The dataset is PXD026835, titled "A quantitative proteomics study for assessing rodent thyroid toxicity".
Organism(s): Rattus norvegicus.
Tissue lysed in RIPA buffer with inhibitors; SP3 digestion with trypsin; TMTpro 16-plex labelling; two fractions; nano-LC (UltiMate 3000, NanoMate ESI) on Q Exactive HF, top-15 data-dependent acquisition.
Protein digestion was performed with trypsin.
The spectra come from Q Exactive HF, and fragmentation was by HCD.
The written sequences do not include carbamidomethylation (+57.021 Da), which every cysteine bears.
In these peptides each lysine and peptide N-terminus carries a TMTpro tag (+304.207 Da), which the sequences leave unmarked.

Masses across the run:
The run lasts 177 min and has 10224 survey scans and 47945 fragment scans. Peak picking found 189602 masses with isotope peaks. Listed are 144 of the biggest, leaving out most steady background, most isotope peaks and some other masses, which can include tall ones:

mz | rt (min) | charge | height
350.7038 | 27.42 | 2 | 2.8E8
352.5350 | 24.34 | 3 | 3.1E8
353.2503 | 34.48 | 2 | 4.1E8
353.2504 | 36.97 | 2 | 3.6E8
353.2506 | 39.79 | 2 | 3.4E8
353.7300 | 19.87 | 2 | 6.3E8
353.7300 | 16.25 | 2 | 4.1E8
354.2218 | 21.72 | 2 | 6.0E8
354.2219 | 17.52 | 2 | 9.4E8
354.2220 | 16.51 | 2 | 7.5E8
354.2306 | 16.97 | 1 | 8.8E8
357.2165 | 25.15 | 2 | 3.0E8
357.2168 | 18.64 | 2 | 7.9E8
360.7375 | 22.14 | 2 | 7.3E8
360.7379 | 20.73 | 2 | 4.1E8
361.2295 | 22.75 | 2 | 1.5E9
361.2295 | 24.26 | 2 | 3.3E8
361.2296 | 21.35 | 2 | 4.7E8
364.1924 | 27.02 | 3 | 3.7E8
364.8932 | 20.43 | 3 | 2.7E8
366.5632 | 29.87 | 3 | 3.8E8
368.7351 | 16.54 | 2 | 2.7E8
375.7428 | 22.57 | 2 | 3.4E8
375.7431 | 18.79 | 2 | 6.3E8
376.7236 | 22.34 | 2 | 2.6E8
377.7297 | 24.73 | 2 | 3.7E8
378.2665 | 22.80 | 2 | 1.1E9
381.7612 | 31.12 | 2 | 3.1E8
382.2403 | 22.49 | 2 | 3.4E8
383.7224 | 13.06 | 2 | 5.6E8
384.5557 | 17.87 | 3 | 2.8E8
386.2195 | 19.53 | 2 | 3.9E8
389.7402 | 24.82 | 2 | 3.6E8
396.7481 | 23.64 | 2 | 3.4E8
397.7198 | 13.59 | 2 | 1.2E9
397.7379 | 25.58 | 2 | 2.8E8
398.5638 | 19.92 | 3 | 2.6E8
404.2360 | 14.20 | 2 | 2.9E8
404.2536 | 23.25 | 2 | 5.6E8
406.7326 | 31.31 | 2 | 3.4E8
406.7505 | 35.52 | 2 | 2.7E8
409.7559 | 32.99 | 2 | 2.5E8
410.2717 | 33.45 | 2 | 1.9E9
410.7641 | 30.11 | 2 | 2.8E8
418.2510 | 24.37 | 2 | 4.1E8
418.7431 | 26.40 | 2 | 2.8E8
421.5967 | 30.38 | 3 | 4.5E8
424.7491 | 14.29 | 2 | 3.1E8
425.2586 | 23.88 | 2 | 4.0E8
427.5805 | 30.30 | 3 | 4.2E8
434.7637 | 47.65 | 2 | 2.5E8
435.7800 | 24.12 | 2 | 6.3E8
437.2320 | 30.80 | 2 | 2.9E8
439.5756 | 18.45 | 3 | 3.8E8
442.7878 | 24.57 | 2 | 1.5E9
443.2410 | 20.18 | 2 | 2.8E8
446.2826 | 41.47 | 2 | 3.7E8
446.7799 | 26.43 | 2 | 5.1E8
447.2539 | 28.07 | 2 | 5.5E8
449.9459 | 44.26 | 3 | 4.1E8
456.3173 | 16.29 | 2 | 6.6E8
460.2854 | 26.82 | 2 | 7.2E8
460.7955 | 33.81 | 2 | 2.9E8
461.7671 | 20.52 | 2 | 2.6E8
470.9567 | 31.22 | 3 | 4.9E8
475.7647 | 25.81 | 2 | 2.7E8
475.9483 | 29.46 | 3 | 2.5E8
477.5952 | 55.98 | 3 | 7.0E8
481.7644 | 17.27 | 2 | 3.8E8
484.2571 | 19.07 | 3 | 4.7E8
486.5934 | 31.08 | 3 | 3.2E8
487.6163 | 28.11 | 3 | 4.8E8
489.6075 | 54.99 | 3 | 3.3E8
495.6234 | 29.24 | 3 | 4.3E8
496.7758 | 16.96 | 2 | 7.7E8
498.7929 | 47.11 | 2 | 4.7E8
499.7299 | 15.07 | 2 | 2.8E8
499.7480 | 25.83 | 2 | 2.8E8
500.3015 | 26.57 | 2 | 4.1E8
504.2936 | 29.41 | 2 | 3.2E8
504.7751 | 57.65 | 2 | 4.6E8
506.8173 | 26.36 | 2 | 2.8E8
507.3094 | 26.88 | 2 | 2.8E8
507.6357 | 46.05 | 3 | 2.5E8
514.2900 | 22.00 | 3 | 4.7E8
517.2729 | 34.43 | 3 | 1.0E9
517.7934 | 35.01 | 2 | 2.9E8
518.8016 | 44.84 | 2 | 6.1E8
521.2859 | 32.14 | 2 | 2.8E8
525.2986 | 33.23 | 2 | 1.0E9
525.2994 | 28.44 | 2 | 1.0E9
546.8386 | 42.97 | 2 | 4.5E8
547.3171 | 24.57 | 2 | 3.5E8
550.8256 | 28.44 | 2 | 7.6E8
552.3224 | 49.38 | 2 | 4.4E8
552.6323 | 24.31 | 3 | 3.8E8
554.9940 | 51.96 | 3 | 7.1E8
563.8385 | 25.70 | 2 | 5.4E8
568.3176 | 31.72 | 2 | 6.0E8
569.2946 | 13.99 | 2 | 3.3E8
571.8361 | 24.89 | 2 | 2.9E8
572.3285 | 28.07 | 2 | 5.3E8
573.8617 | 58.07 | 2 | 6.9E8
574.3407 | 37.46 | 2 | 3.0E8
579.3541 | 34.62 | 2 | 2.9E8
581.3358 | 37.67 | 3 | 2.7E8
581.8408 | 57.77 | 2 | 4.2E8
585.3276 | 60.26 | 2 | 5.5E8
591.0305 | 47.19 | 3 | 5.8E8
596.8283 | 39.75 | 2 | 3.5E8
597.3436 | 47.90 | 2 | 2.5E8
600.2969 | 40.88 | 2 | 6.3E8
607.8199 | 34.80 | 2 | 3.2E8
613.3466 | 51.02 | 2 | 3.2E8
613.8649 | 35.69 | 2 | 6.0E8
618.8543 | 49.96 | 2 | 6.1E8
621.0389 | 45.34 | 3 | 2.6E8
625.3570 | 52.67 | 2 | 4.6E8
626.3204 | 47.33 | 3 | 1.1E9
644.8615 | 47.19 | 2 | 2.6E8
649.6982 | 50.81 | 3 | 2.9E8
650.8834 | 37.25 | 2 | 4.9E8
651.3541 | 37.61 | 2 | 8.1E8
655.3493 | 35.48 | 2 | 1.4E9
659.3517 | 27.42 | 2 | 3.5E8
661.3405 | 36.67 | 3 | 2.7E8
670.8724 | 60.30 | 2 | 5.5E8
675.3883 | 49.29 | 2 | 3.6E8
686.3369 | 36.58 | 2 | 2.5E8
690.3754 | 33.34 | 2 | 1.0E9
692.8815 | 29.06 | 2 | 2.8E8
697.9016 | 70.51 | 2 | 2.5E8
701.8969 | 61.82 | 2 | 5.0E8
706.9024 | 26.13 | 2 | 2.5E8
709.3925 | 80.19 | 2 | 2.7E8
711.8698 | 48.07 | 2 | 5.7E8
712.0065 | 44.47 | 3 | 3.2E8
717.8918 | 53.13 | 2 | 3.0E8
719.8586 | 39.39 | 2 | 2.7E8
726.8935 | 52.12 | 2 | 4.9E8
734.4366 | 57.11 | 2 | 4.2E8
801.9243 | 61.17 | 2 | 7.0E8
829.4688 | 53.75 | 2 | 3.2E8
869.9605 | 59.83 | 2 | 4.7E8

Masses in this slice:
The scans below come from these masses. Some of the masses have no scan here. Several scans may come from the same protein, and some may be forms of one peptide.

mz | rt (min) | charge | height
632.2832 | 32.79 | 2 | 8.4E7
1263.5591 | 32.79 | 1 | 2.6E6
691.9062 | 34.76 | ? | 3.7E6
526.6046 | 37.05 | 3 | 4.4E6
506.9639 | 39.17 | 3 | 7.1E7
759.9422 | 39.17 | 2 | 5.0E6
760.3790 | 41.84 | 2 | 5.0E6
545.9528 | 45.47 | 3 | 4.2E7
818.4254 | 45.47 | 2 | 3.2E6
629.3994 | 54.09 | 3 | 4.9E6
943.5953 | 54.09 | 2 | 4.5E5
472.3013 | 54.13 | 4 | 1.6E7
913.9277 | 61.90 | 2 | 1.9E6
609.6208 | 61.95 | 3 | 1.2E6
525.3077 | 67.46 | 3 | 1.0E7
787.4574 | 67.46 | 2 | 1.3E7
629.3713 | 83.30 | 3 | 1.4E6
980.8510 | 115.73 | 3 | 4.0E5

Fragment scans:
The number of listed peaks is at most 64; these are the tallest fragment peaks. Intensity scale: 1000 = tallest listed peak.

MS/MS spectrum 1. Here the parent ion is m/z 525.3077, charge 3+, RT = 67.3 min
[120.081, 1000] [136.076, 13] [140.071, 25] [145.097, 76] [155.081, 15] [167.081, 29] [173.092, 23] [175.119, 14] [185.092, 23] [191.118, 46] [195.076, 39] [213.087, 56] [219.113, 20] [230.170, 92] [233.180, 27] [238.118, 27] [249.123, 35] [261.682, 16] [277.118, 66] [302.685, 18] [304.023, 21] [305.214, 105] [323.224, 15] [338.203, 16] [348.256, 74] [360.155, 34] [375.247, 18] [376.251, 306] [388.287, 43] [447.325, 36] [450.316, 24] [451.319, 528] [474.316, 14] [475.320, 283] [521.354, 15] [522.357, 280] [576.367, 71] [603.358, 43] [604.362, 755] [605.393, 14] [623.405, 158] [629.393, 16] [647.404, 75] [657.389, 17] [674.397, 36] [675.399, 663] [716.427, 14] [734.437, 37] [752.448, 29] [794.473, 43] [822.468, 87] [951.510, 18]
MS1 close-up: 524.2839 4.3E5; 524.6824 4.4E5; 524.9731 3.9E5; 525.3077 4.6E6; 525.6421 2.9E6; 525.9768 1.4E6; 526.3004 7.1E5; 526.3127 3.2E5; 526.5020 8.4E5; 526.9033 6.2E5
Ranked matches:
1. AVEAFETAK (99%)
From: Sorbitol dehydrogenase (Sord, P27867)
Fragment matches:
[120.081, 1000](immonium F) [136.076, 13](?) [140.071, 25](?) [145.097, 76](TA-28 internal) [155.081, 15](TA-18 internal) [167.081, 29](?) [173.092, 23](TA internal) [175.119, 14](?) [185.092, 23](?) [191.118, 46](AF-28 internal) [195.076, 39](?) [213.087, 56](?) [219.113, 20](AF internal) [230.170, 92](?) [233.180, 27](?) [238.118, 27](?) [249.123, 35](FE-28 internal) [261.682, 16](y2^2) [277.118, 66](FE internal) [302.685, 18](?) [304.023, 21](?) [305.214, 105](cleaved tag) [323.224, 15](?) [338.203, 16](?) [348.256, 74](a1) [360.155, 34](?) [375.247, 18](?) [376.251, 306](b1) [388.287, 43](?) [447.325, 36](a2) [450.316, 24](?) [451.319, 528](y1) [474.316, 14](?) [475.320, 283](b2) [521.354, 15](?) [522.357, 280](y2) [576.367, 71](a3) [603.358, 43](?) [604.362, 755](b3) [605.393, 14](y3-18) [623.405, 158](y3) [629.393, 16](?) [647.404, 75](a4) [657.389, 17](b4-18) [674.397, 36](?) [675.399, 663](b4) [716.427, 14](?) [734.437, 37](y4-18) [752.448, 29](y4) [794.473, 43](a5) [822.468, 87](b5) [951.510, 18](b6)

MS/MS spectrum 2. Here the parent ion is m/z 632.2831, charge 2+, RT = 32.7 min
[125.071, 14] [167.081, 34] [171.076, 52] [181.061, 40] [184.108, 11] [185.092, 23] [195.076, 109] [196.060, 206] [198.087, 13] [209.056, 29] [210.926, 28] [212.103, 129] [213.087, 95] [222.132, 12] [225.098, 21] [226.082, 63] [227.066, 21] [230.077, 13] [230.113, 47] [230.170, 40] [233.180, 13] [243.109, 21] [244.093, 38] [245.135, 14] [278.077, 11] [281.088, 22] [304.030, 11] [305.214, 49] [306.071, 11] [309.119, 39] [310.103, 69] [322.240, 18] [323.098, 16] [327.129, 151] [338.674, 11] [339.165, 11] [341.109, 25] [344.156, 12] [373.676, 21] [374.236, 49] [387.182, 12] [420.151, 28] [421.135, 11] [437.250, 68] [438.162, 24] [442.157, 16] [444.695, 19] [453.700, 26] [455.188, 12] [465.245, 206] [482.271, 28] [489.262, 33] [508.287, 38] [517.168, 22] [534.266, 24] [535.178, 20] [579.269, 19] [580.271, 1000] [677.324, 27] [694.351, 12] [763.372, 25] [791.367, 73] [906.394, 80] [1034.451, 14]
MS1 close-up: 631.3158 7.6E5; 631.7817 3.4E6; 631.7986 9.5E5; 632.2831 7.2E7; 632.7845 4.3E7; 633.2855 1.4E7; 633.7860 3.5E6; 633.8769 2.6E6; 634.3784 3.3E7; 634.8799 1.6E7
Ranked matches:
1. CDPNDQNP (99%)
From: Sorbitol dehydrogenase (Sord, P27867)
Fragment matches:
[125.071, 14](?) [167.081, 34](?) [171.076, 52](?) [181.061, 40](?) [184.108, 11](?) [185.092, 23](?) [195.076, 109](?) [196.060, 206](?) [198.087, 13](?) [209.056, 29](?) [210.926, 28](?) [212.103, 129](y2-18) [213.087, 95](y2-17) [222.132, 12](?) [225.098, 21](?) [226.082, 63](?) [227.066, 21](?) [230.077, 13](ND internal) [230.113, 47](y2) [230.170, 40](?) [233.180, 13](?) [243.109, 21](QN internal) [244.093, 38](DQ internal) [245.135, 14](?) [278.077, 11](?) [281.088, 22](?) [304.030, 11](?) [305.214, 49](cleaved tag) [306.071, 11](?) [309.119, 39](?) [310.103, 69](?) [322.240, 18](?) [323.098, 16](?) [327.129, 151](DPN internal) [338.674, 11](?) [339.165, 11](?) [341.109, 25](?) [344.156, 12](?) [373.676, 21](?) [374.236, 49](?) [387.182, 12](?) [420.151, 28](?) [421.135, 11](?) [437.250, 68](a1) [438.162, 24](?) [442.157, 16](DPND internal) [444.695, 19](?) [453.700, 26](?) [455.188, 12](y4-18) [465.245, 206](b1) [482.271, 28](?) [489.262, 33](?) [508.287, 38](?) [517.168, 22](?) [534.266, 24](?) [535.178, 20](?) [579.269, 19](?) [580.271, 1000](b2) [677.324, 27](b3) [694.351, 12](?) [763.372, 25](a4) [791.367, 73](b4) [906.394, 80](b5) [1034.451, 14](b6)

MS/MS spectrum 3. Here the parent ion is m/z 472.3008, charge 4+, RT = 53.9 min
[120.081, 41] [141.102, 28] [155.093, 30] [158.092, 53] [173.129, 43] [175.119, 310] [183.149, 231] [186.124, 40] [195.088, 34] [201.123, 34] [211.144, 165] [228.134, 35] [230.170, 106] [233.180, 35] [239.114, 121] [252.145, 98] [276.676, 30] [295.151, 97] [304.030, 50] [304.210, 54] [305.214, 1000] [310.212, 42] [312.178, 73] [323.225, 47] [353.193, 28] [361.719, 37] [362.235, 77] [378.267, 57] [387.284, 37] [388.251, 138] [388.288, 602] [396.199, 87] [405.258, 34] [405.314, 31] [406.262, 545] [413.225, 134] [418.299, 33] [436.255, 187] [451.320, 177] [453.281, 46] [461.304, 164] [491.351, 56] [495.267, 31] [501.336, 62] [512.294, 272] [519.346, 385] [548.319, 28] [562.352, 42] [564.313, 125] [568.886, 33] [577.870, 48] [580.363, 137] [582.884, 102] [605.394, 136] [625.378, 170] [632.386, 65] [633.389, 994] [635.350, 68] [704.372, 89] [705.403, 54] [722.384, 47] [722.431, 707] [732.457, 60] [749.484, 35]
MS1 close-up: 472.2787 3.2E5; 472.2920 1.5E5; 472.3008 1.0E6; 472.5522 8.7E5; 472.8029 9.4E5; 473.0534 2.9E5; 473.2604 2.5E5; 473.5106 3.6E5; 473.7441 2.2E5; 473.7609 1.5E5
Ranked matches:
1. TLNVKPLVTHR (99%)
From: Sorbitol dehydrogenase (Sord, P27867)
Fragment matches:
[120.081, 41](?) [141.102, 28](?) [155.093, 30](?) [158.092, 53](y1-17) [173.129, 43](VT-28 internal) [175.119, 310](y1) [183.149, 231](PL-28 internal) [186.124, 40](?) [195.088, 34](?) [201.123, 34](VT internal) [211.144, 165](PL internal) [228.134, 35](LN internal) [230.170, 106](?) [233.180, 35](?) [239.114, 121](TH internal) [252.145, 98](?) [276.676, 30](?) [295.151, 97](y2-17) [304.030, 50](?) [304.210, 54](?) [305.214, 1000](cleaved tag) [310.212, 42](PLV internal) [312.178, 73](y2) [323.225, 47](?) [353.193, 28](?) [361.719, 37](y6^2) [362.235, 77](?) [378.267, 57](a1) [387.284, 37](?) [388.251, 138](?) [388.288, 602](?) [396.199, 87](y3-17) [405.258, 34](?) [405.314, 31](?) [406.262, 545](b1) [413.225, 134](y3) [418.299, 33](?) [436.255, 187](?) [451.320, 177](?) [453.281, 46](?) [461.304, 164](?) [491.351, 56](a2) [495.267, 31](y4-17) [501.336, 62](b2-18) [512.294, 272](y4) [519.346, 385](b2) [548.319, 28](PLVTH internal) [562.352, 42](?) [564.313, 125](?) [568.886, 33](?) [577.870, 48](y7^2) [580.363, 137](?) [582.884, 102](b5^2) [605.394, 136](a3) [625.378, 170](y5) [632.386, 65](?) [633.389, 994](b3) [635.350, 68](?) [704.372, 89](?) [705.403, 54](y6-17) [722.384, 47](?) [722.431, 707](y6) [732.457, 60](b4) [749.484, 35](?)

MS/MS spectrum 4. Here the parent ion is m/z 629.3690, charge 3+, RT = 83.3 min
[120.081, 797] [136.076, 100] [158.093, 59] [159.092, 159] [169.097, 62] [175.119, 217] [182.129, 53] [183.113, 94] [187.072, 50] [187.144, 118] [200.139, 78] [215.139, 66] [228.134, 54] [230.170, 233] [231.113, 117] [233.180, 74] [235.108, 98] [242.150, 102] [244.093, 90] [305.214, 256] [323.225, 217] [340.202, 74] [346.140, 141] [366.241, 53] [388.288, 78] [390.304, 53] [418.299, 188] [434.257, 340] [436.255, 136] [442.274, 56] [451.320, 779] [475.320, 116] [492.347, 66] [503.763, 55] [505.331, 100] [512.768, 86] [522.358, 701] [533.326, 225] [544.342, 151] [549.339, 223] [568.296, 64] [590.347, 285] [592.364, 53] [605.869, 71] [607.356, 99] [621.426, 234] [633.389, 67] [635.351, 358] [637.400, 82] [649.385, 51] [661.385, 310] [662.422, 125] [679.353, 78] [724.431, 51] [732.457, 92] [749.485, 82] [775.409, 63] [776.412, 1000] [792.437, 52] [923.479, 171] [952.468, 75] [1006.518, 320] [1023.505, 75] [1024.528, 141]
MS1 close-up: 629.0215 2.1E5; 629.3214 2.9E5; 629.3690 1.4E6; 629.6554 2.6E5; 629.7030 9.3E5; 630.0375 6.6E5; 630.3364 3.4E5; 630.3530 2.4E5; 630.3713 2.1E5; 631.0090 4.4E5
Ranked matches:
1. EVGADFTIQVAK (99%)
From: Sorbitol dehydrogenase (Sord, P27867)
Fragment matches:
[120.081, 797](immonium F) [136.076, 100](?) [158.093, 59](?) [159.092, 159](?) [169.097, 62](?) [175.119, 217](?) [182.129, 53](?) [183.113, 94](?) [187.072, 50](AD internal) [187.144, 118](TI-28 internal) [200.139, 78](QV-28 internal) [215.139, 66](TI internal) [228.134, 54](QV internal) [230.170, 233](?) [231.113, 117](?) [233.180, 74](?) [235.108, 98](?) [242.150, 102](IQ internal) [244.093, 90](GAD internal) [305.214, 256](cleaved tag) [323.225, 217](?) [340.202, 74](?) [346.140, 141](?) [366.241, 53](?) [388.288, 78](?) [390.304, 53](?) [418.299, 188](?) [434.257, 340](b1) [436.255, 136](?) [442.274, 56](?) [451.320, 779](y1) [475.320, 116](?) [492.347, 66](?) [503.763, 55](?) [505.331, 100](a2) [512.768, 86](?) [522.358, 701](y2) [533.326, 225](b2) [544.342, 151](?) [549.339, 223](?) [568.296, 64](?) [590.347, 285](b3) [592.364, 53](?) [605.869, 71](?) [607.356, 99](?) [621.426, 234](y3) [633.389, 67](a4) [635.351, 358](?) [637.400, 82](?) [649.385, 51](?) [661.385, 310](b4) [662.422, 125](?) [679.353, 78](?) [724.431, 51](?) [732.457, 92](y4-17) [749.485, 82](y4) [775.409, 63](?) [776.412, 1000](b5) [792.437, 52](?) [923.479, 171](b6) [952.468, 75](?) [1006.518, 320](b7-18) [1023.505, 75](?) [1024.528, 141](b7)

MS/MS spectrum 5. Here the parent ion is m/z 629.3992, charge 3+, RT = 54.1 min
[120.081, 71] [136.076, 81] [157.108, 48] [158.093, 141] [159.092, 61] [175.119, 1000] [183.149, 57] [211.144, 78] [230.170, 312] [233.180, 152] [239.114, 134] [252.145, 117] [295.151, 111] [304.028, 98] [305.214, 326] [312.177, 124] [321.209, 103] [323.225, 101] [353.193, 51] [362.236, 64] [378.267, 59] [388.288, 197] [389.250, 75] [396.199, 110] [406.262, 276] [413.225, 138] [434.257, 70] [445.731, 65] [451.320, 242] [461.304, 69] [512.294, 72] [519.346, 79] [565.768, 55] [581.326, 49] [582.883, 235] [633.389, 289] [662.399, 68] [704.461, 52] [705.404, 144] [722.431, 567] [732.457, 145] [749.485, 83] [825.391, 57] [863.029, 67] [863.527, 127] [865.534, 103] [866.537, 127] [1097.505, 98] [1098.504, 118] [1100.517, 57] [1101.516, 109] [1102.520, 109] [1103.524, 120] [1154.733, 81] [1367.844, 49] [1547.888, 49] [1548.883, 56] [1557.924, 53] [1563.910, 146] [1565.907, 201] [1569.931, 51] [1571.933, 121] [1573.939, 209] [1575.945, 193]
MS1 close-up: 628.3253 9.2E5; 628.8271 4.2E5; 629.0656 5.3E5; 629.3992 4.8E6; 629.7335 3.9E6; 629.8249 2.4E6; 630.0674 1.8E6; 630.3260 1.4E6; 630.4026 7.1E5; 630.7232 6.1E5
Same neutral mass as scan 3, at another charge and at about the same time. Recurring here: that scan's b3, b4, b5^2, y1, y2, y3, y4 and y6.
Ranked matches:
1. TLNVKPLVTHR (99%)
From: Sorbitol dehydrogenase (Sord, P27867)
Fragment matches:
[120.081, 71](?) [136.076, 81](?) [157.108, 48](y1-18) [158.093, 141](y1-17) [159.092, 61](?) [175.119, 1000](y1) [183.149, 57](PL-28 internal) [211.144, 78](PL internal) [230.170, 312](?) [233.180, 152](?) [239.114, 134](TH internal) [252.145, 117](?) [295.151, 111](y2-17) [304.028, 98](?) [305.214, 326](cleaved tag) [312.177, 124](y2) [321.209, 103](?) [323.225, 101](?) [353.193, 51](?) [362.236, 64](?) [378.267, 59](a1) [388.288, 197](?) [389.250, 75](?) [396.199, 110](y3-17) [406.262, 276](b1) [413.225, 138](y3) [434.257, 70](?) [445.731, 65](?) [451.320, 242](?) [461.304, 69](?) [512.294, 72](y4) [519.346, 79](b2) [565.768, 55](?) [581.326, 49](?) [582.883, 235](b5^2) [633.389, 289](b3) [662.399, 68](?) [704.461, 52](a4) [705.404, 144](y6-17) [722.431, 567](y6) [732.457, 145](b4) [749.485, 83](?) [825.391, 57](?) [863.029, 67](?) [863.527, 127](?) [865.534, 103](?) [866.537, 127](?) [1097.505, 98](?) [1098.504, 118](?) [1100.517, 57](?) [1101.516, 109](?) [1102.520, 109](?) [1103.524, 120](?) [1154.733, 81](y7) [1367.844, 49](y9) [1547.888, 49](?) [1548.883, 56](?) [1557.924, 53](?) [1563.910, 146](?) [1565.907, 201](?) [1569.931, 51](?) [1571.933, 121](?) [1573.939, 209](?) [1575.945, 193](?)

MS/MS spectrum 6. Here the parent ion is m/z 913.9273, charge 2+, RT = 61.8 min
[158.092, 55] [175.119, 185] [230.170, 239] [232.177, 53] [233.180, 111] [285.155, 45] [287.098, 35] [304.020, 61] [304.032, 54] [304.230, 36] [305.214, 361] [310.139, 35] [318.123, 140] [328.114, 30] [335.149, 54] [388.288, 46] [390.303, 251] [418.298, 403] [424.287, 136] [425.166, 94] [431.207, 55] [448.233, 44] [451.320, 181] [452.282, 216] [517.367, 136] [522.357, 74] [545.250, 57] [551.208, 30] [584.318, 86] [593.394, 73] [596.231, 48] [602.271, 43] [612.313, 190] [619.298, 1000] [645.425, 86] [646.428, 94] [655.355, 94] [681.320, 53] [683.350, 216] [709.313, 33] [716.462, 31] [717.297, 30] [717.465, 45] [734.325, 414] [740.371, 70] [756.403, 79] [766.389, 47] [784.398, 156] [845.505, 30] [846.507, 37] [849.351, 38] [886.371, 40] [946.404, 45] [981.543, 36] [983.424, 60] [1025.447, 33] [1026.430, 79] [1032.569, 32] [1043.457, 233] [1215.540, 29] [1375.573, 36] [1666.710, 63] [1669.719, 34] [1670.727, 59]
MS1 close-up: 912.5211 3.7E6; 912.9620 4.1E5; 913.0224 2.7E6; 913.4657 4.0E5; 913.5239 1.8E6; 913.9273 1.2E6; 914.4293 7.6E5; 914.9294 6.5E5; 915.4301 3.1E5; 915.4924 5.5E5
Ranked matches:
1. FCATPPDDGNLCR (99%)
From: Sorbitol dehydrogenase (Sord, P27867)
Fragment matches:
[158.092, 55](y1-17) [175.119, 185](y1) [230.170, 239](?) [232.177, 53](?) [233.180, 111](?) [285.155, 45](GNL internal) [287.098, 35](DGN internal) [304.020, 61](?) [304.032, 54](?) [304.230, 36](?) [305.214, 361](cleaved tag) [310.139, 35](PPD internal) [318.123, 140](y2-17) [328.114, 30](PDD internal) [335.149, 54](y2) [388.288, 46](?) [390.303, 251](?) [418.298, 403](?) [424.287, 136](a1) [425.166, 94](PPDD internal) [431.207, 55](y3-17) [448.233, 44](y3) [451.320, 181](?) [452.282, 216](b1) [517.367, 136](?) [522.357, 74](?) [545.250, 57](y4-17) [551.208, 30](?) [584.318, 86](a2) [593.394, 73](?) [596.231, 48](PPDDGN internal) [602.271, 43](y5-17) [612.313, 190](b2) [619.298, 1000](y5) [645.425, 86](?) [646.428, 94](?) [655.355, 94](a3) [681.320, 53](?) [683.350, 216](b3) [709.313, 33](?) [716.462, 31](?) [717.297, 30](y6-17) [717.465, 45](?) [734.325, 414](y6) [740.371, 70](?) [756.403, 79](a4) [766.389, 47](b4-18) [784.398, 156](b4) [845.505, 30](?) [846.507, 37](?) [849.351, 38](y7) [886.371, 40](?) [946.404, 45](y8) [981.543, 36](?) [983.424, 60](?) [1025.447, 33](y9-18) [1026.430, 79](y9-17) [1032.569, 32](?) [1043.457, 233](y9) [1215.540, 29](y11) [1375.573, 36](y12) [1666.710, 63](?) [1669.719, 34](?) [1670.727, 59](?)

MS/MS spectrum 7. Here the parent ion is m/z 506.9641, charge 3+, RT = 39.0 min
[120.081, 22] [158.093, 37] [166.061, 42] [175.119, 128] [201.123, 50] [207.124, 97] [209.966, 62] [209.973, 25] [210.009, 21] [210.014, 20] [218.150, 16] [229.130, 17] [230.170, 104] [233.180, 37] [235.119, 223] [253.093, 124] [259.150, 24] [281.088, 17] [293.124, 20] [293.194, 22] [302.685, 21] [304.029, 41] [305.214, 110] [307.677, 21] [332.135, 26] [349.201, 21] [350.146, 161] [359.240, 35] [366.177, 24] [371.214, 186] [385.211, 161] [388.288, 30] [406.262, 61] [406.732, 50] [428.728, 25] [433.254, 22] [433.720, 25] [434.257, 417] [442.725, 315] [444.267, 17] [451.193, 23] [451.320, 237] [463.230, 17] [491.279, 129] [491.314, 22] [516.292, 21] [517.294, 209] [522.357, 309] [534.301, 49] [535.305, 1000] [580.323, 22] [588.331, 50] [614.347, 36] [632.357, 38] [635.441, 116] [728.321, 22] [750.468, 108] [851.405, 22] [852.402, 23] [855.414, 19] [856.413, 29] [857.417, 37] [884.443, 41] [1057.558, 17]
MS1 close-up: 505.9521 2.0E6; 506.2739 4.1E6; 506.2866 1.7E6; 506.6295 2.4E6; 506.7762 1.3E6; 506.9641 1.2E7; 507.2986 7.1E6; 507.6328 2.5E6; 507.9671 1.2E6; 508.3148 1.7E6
Ranked matches:
1. ETPHDIAK (99%)
From: Sorbitol dehydrogenase (Sord, P27867)
Fragment matches:
[120.081, 22](?) [158.093, 37](?) [166.061, 42](?) [175.119, 128](?) [201.123, 50](?) [207.124, 97](PH-28 internal) [209.966, 62](?) [209.973, 25](?) [210.009, 21](?) [210.014, 20](?) [218.150, 16](?) [229.130, 17](?) [230.170, 104](?) [233.180, 37](?) [235.119, 223](PH internal) [253.093, 124](HD internal) [259.150, 24](?) [281.088, 17](?) [293.124, 20](?) [293.194, 22](?) [302.685, 21](?) [304.029, 41](?) [305.214, 110](cleaved tag) [307.677, 21](?) [332.135, 26](?) [349.201, 21](?) [350.146, 161](PHD internal) [359.240, 35](?) [366.177, 24](HDI internal) [371.214, 186](?) [385.211, 161](b4^2) [388.288, 30](?) [406.262, 61](a1) [406.732, 50](?) [428.728, 25](?) [433.254, 22](?) [433.720, 25](b5-18^2) [434.257, 417](b1) [442.725, 315](b5^2) [444.267, 17](y5^2) [451.193, 23](TPHD internal) [451.320, 237](y1) [463.230, 17](PHDI internal) [491.279, 129](?) [491.314, 22](?) [516.292, 21](?) [517.294, 209](b2-18) [522.357, 309](y2) [534.301, 49](?) [535.305, 1000](b2) [580.323, 22](?) [588.331, 50](?) [614.347, 36](b3-18) [632.357, 38](b3) [635.441, 116](y3) [728.321, 22](?) [750.468, 108](y4) [851.405, 22](?) [852.402, 23](?) [855.414, 19](?) [856.413, 29](?) [857.417, 37](?) [884.443, 41](b5) [1057.558, 17](?)

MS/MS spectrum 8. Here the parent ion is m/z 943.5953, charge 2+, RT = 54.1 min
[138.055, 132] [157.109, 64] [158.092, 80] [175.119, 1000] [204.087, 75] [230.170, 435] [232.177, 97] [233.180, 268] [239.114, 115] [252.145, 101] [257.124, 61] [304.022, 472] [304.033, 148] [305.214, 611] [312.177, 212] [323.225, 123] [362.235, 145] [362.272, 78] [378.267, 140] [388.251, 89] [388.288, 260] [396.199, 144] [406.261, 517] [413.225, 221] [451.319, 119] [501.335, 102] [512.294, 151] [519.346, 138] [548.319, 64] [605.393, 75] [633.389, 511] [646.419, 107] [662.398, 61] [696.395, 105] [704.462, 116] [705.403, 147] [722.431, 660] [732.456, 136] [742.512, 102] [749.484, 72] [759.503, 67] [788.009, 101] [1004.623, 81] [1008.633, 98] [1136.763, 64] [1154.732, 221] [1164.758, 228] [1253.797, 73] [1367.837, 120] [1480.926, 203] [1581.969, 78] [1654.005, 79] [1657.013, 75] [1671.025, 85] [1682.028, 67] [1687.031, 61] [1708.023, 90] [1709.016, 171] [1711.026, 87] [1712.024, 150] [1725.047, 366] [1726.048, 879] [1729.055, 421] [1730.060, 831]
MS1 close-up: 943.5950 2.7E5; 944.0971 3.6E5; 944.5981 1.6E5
Same neutral mass as scan 5, at another charge and at about the same time. The peaks in common include that scan's b4, y1, y2, y3, y4, y6, y7 and y9.
Ranked matches:
1. TLNVKPLVTHR (99%)
From: Sorbitol dehydrogenase (Sord, P27867)
Fragment matches:
[138.055, 132](?) [157.109, 64](y1-18) [158.092, 80](y1-17) [175.119, 1000](y1) [204.087, 75](?) [230.170, 435](?) [232.177, 97](?) [233.180, 268](?) [239.114, 115](?) [252.145, 101](?) [257.124, 61](?) [304.022, 472](?) [304.033, 148](?) [305.214, 611](cleaved tag) [312.177, 212](y2) [323.225, 123](?) [362.235, 145](?) [362.272, 78](?) [378.267, 140](a1) [388.251, 89](?) [388.288, 260](?) [396.199, 144](y3-17) [406.261, 517](b1) [413.225, 221](y3) [451.319, 119](?) [501.335, 102](b2-18) [512.294, 151](y4) [519.346, 138](b2) [548.319, 64](PLVTH internal) [605.393, 75](a3) [633.389, 511](b3) [646.419, 107](NVK internal) [662.398, 61](?) [696.395, 105](?) [704.462, 116](a4) [705.403, 147](y6-17) [722.431, 660](y6) [732.456, 136](b4) [742.512, 102](VKPL internal) [749.484, 72](?) [759.503, 67](LNVK internal) [788.009, 101](b9^2) [1004.623, 81](?) [1008.633, 98](?) [1136.763, 64](a5) [1154.732, 221](y7) [1164.758, 228](b5) [1253.797, 73](y8) [1367.837, 120](y9) [1480.926, 203](y10) [1581.969, 78](?) [1654.005, 79](?) [1657.013, 75](?) [1671.025, 85](?) [1682.028, 67](?) [1687.031, 61](?) [1708.023, 90](?) [1709.016, 171](?) [1711.026, 87](?) [1712.024, 150](?) [1725.047, 366](?) [1726.048, 879](?) [1729.055, 421](?) [1730.060, 831](?)

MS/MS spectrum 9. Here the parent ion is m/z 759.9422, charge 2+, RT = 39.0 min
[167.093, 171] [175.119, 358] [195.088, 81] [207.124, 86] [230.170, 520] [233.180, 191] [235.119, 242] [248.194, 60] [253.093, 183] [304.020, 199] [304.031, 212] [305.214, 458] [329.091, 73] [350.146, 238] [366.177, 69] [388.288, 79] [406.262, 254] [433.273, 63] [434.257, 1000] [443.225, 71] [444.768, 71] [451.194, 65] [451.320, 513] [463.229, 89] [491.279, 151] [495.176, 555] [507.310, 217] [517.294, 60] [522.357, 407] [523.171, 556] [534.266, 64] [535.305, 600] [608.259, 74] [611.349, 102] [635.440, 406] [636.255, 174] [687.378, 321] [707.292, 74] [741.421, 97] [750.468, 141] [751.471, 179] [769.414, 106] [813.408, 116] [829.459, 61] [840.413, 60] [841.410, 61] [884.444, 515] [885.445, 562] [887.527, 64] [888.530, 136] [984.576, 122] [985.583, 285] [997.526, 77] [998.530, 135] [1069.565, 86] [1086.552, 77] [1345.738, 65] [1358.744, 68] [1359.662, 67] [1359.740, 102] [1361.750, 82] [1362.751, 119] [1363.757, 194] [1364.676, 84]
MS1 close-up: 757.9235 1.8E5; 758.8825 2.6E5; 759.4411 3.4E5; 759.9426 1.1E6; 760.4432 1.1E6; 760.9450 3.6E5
Same neutral mass as scan 7, in a different charge state and at about the same time. Shared peaks include scan 7's b1, b2, b5, y1, y2, y3 and y4.
Ranked matches:
1. ETPHDIAK (99%)
From: Sorbitol dehydrogenase (Sord, P27867)
Fragment matches:
[167.093, 171](?) [175.119, 358](?) [195.088, 81](?) [207.124, 86](?) [230.170, 520](?) [233.180, 191](?) [235.119, 242](?) [248.194, 60](?) [253.093, 183](?) [304.020, 199](?) [304.031, 212](?) [305.214, 458](cleaved tag) [329.091, 73](?) [350.146, 238](PHD internal) [366.177, 69](HDI internal) [388.288, 79](?) [406.262, 254](a1) [433.273, 63](?) [434.257, 1000](b1) [443.225, 71](?) [444.768, 71](?) [451.194, 65](TPHD internal) [451.320, 513](y1) [463.229, 89](PHDI internal) [491.279, 151](?) [495.176, 555](?) [507.310, 217](a2) [517.294, 60](b2-18) [522.357, 407](y2) [523.171, 556](?) [534.266, 64](PHDIA internal) [535.305, 600](b2) [608.259, 74](?) [611.349, 102](?) [635.440, 406](y3) [636.255, 174](?) [687.378, 321](?) [707.292, 74](?) [741.421, 97](a4) [750.468, 141](y4) [751.471, 179](?) [769.414, 106](b4) [813.408, 116](?) [829.459, 61](?) [840.413, 60](?) [841.410, 61](?) [884.444, 515](b5) [885.445, 562](b5 M+1) [887.527, 64](y5) [888.530, 136](?) [984.576, 122](y6) [985.583, 285](?) [997.526, 77](b6) [998.530, 135](?) [1069.565, 86](?) [1086.552, 77](?) [1345.738, 65](?) [1358.744, 68](?) [1359.662, 67](?) [1359.740, 102](?) [1361.750, 82](?) [1362.751, 119](?) [1363.757, 194](?) [1364.676, 84](?)

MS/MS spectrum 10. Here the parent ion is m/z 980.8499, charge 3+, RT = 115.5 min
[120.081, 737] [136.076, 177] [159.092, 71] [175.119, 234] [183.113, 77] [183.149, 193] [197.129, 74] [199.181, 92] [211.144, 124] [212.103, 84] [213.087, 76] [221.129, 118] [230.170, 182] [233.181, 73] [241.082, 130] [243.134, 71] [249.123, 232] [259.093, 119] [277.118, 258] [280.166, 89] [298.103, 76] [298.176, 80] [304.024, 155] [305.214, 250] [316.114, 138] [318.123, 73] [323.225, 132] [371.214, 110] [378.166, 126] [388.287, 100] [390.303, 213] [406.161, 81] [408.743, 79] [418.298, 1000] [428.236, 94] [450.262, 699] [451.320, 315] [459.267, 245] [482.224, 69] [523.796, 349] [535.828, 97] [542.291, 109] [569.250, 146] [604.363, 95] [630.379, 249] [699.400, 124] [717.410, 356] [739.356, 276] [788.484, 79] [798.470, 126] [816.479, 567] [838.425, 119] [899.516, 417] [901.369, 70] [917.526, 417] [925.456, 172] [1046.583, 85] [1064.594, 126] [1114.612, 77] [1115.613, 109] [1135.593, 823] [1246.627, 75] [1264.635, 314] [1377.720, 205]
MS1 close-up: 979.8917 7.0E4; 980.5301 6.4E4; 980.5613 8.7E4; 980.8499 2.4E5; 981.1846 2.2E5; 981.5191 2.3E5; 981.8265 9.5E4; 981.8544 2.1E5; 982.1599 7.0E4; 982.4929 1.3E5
Ranked matches:
1. LPDSVTFEEGALIEPLSVGIYACR (99%)
From: Sorbitol dehydrogenase (Sord, P27867)
Fragment matches:
[120.081, 737](immonium F) [136.076, 177](immonium Y) [159.092, 71](?) [175.119, 234](y1) [183.113, 77](?) [183.149, 193](PL-28 internal) [197.129, 74](?) [199.181, 92](?) [211.144, 124](PL internal) [212.103, 84](?) [213.087, 76](PD internal) [221.129, 118](TF-28 internal) [230.170, 182](?) [233.181, 73](?) [241.082, 130](EE-18 internal) [243.134, 71](IE internal) [249.123, 232](TF internal) [259.093, 119](EE internal) [277.118, 258](FE internal) [280.166, 89](PLS-18 internal) [298.103, 76](EEG-18 internal) [298.176, 80](PLS internal) [304.024, 155](?) [305.214, 250](cleaved tag) [316.114, 138](EEG internal) [318.123, 73](y2-17) [323.225, 132](?) [371.214, 110](?) [378.166, 126](TFE internal) [388.287, 100](?) [390.303, 213](a1) [406.161, 81](FEE internal) [408.743, 79](?) [418.298, 1000](b1) [428.236, 94](?) [450.262, 699](?) [451.320, 315](?) [459.267, 245](?) [482.224, 69](?) [523.796, 349](?) [535.828, 97](?) [542.291, 109](?) [569.250, 146](y4) [604.363, 95](?) [630.379, 249](b3) [699.400, 124](b4-18) [717.410, 356](b4) [739.356, 276](y6) [788.484, 79](a5) [798.470, 126](b5-18) [816.479, 567](b5) [838.425, 119](y7) [899.516, 417](b6-18) [901.369, 70](?) [917.526, 417](b6) [925.456, 172](y8) [1046.583, 85](b7-18) [1064.594, 126](b7) [1114.612, 77](?) [1115.613, 109](?) [1135.593, 823](y10) [1246.627, 75](y11-18) [1264.635, 314](y11) [1377.720, 205](y12)

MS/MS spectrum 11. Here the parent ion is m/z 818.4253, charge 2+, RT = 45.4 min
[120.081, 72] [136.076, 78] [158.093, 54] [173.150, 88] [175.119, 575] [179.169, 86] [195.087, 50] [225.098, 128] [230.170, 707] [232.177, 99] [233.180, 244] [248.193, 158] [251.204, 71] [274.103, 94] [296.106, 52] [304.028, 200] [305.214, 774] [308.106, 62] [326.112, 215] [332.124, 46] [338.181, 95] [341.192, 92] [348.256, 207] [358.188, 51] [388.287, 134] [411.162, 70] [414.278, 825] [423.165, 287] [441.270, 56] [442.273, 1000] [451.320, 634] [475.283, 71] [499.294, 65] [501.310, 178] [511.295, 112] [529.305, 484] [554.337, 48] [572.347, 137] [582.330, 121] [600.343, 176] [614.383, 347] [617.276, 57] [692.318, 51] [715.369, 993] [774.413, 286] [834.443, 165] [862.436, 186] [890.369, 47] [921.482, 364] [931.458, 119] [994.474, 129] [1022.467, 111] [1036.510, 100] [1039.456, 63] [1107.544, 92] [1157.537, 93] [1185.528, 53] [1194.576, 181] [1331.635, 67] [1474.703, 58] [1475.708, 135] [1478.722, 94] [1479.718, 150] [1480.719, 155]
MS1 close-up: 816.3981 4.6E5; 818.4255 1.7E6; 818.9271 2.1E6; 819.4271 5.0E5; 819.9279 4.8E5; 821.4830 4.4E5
Ranked matches:
1. HSADFCYK (99%)
From: Sorbitol dehydrogenase (Sord, P27867)
Fragment matches:
[120.081, 72](immonium F) [136.076, 78](immonium Y) [158.093, 54](?) [173.150, 88](?) [175.119, 575](?) [179.169, 86](?) [195.087, 50](?) [225.098, 128](?) [230.170, 707](?) [232.177, 99](?) [233.180, 244](?) [248.193, 158](?) [251.204, 71](?) [274.103, 94](SAD internal) [296.106, 52](?) [304.028, 200](?) [305.214, 774](cleaved tag) [308.106, 62](FC internal) [326.112, 215](?) [332.124, 46](?) [338.181, 95](?) [341.192, 92](?) [348.256, 207](?) [358.188, 51](b4^2) [388.287, 134](?) [411.162, 70](?) [414.278, 825](a1) [423.165, 287](?) [441.270, 56](?) [442.273, 1000](b1) [451.320, 634](y1) [475.283, 71](?) [499.294, 65](?) [501.310, 178](a2) [511.295, 112](b2-18) [529.305, 484](b2) [554.337, 48](?) [572.347, 137](a3) [582.330, 121](b3-18) [600.343, 176](b3) [614.383, 347](y2) [617.276, 57](?) [692.318, 51](?) [715.369, 993](b4) [774.413, 286](y3) [834.443, 165](a5) [862.436, 186](b5) [890.369, 47](?) [921.482, 364](y4) [931.458, 119](?) [994.474, 129](a6) [1022.467, 111](b6) [1036.510, 100](y5) [1039.456, 63](?) [1107.544, 92](y6) [1157.537, 93](a7) [1185.528, 53](b7) [1194.576, 181](y7) [1331.635, 67](?) [1474.703, 58](?) [1475.708, 135](?) [1478.722, 94](?) [1479.718, 150](?) [1480.719, 155](?)

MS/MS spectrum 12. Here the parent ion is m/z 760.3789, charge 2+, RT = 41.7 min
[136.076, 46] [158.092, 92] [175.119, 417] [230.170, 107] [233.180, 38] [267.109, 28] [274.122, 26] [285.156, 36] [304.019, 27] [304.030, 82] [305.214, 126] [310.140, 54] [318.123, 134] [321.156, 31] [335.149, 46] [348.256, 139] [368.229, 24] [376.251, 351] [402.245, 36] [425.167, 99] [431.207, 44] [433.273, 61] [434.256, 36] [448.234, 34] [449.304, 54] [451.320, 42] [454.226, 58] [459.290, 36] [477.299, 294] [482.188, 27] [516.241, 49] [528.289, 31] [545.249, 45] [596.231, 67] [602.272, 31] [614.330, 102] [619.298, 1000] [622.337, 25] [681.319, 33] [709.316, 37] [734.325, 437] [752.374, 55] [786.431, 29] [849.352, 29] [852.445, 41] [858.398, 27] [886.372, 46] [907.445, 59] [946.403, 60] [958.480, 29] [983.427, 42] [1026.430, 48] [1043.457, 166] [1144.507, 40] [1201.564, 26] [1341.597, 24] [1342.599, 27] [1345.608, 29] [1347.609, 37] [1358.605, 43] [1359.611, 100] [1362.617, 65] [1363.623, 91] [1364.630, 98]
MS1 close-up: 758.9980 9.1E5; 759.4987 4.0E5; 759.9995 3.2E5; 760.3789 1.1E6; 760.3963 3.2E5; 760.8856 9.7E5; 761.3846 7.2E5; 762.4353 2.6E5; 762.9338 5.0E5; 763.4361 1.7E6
Relative to scan 6, this peptide measures about 307.10 Da lighter. The peaks in common include that scan's y1, y2, y3, y5, y6, y7, y8 and y9. Moved by the same mass: scan 6's b3 to 376.25 (b1 here), b4 to 477.30 (b2 here).
Ranked matches:
1. ATPPDDGNLCR (99%)
From: Sorbitol dehydrogenase (Sord, P27867)
Fragment matches:
[136.076, 46](?) [158.092, 92](y1-17) [175.119, 417](y1) [230.170, 107](?) [233.180, 38](?) [267.109, 28](?) [274.122, 26](LC internal) [285.156, 36](GNL internal) [304.019, 27](?) [304.030, 82](?) [305.214, 126](cleaved tag) [310.140, 54](PPD internal) [318.123, 134](y2-17) [321.156, 31](?) [335.149, 46](y2) [348.256, 139](a1) [368.229, 24](?) [376.251, 351](b1) [402.245, 36](?) [425.167, 99](PPDD internal) [431.207, 44](y3-17) [433.273, 61](?) [434.256, 36](?) [448.234, 34](y3) [449.304, 54](a2) [451.320, 42](?) [454.226, 58](?) [459.290, 36](b2-18) [477.299, 294](b2) [482.188, 27](PPDDG internal) [516.241, 49](?) [528.289, 31](?) [545.249, 45](y4-17) [596.231, 67](PPDDGN internal) [602.272, 31](y5-17) [614.330, 102](?) [619.298, 1000](y5) [622.337, 25](?) [681.319, 33](?) [709.316, 37](?) [734.325, 437](y6) [752.374, 55](?) [786.431, 29](b5) [849.352, 29](y7) [852.445, 41](?) [858.398, 27](?) [886.372, 46](?) [907.445, 59](?) [946.403, 60](y8) [958.480, 29](b7) [983.427, 42](?) [1026.430, 48](y9-17) [1043.457, 166](y9) [1144.507, 40](y10) [1201.564, 26](?) [1341.597, 24](?) [1342.599, 27](?) [1345.608, 29](?) [1347.609, 37](?) [1358.605, 43](?) [1359.611, 100](?) [1362.617, 65](?) [1363.623, 91](?) [1364.630, 98](?)

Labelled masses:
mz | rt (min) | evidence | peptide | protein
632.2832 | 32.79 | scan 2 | CDPNDQNP | Sord
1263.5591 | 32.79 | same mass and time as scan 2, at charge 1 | CDPNDQNP | Sord
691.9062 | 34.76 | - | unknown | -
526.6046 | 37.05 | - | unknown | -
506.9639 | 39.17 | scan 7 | ETPHDIAK | Sord
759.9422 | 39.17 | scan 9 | ETPHDIAK | Sord
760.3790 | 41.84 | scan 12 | ATPPDDGNLCR | Sord
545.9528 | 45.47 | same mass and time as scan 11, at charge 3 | HSADFCYK | Sord
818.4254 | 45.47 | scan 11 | HSADFCYK | Sord
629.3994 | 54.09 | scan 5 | TLNVKPLVTHR | Sord
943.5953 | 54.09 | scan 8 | TLNVKPLVTHR | Sord
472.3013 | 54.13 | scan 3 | TLNVKPLVTHR | Sord
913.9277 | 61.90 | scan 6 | FCATPPDDGNLCR | Sord
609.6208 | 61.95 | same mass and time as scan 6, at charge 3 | FCATPPDDGNLCR | Sord
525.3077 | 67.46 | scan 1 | AVEAFETAK | Sord
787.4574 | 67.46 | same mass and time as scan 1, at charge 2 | AVEAFETAK | Sord
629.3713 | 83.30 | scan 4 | EVGADFTIQVAK | Sord
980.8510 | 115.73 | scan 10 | LPDSVTFEEGALIEPLSVGIYACR | Sord

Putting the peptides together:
- Scans 1, 2, 3, 4, 5, 6, 7, 8, 9, 10, 11 and 12: 9 peptides of Sorbitol dehydrogenase (Sord, P27867). These scans cover residues 119-131, 135-166, 215-234, 315-325, 331-339 and 350-357 of its 357 residues.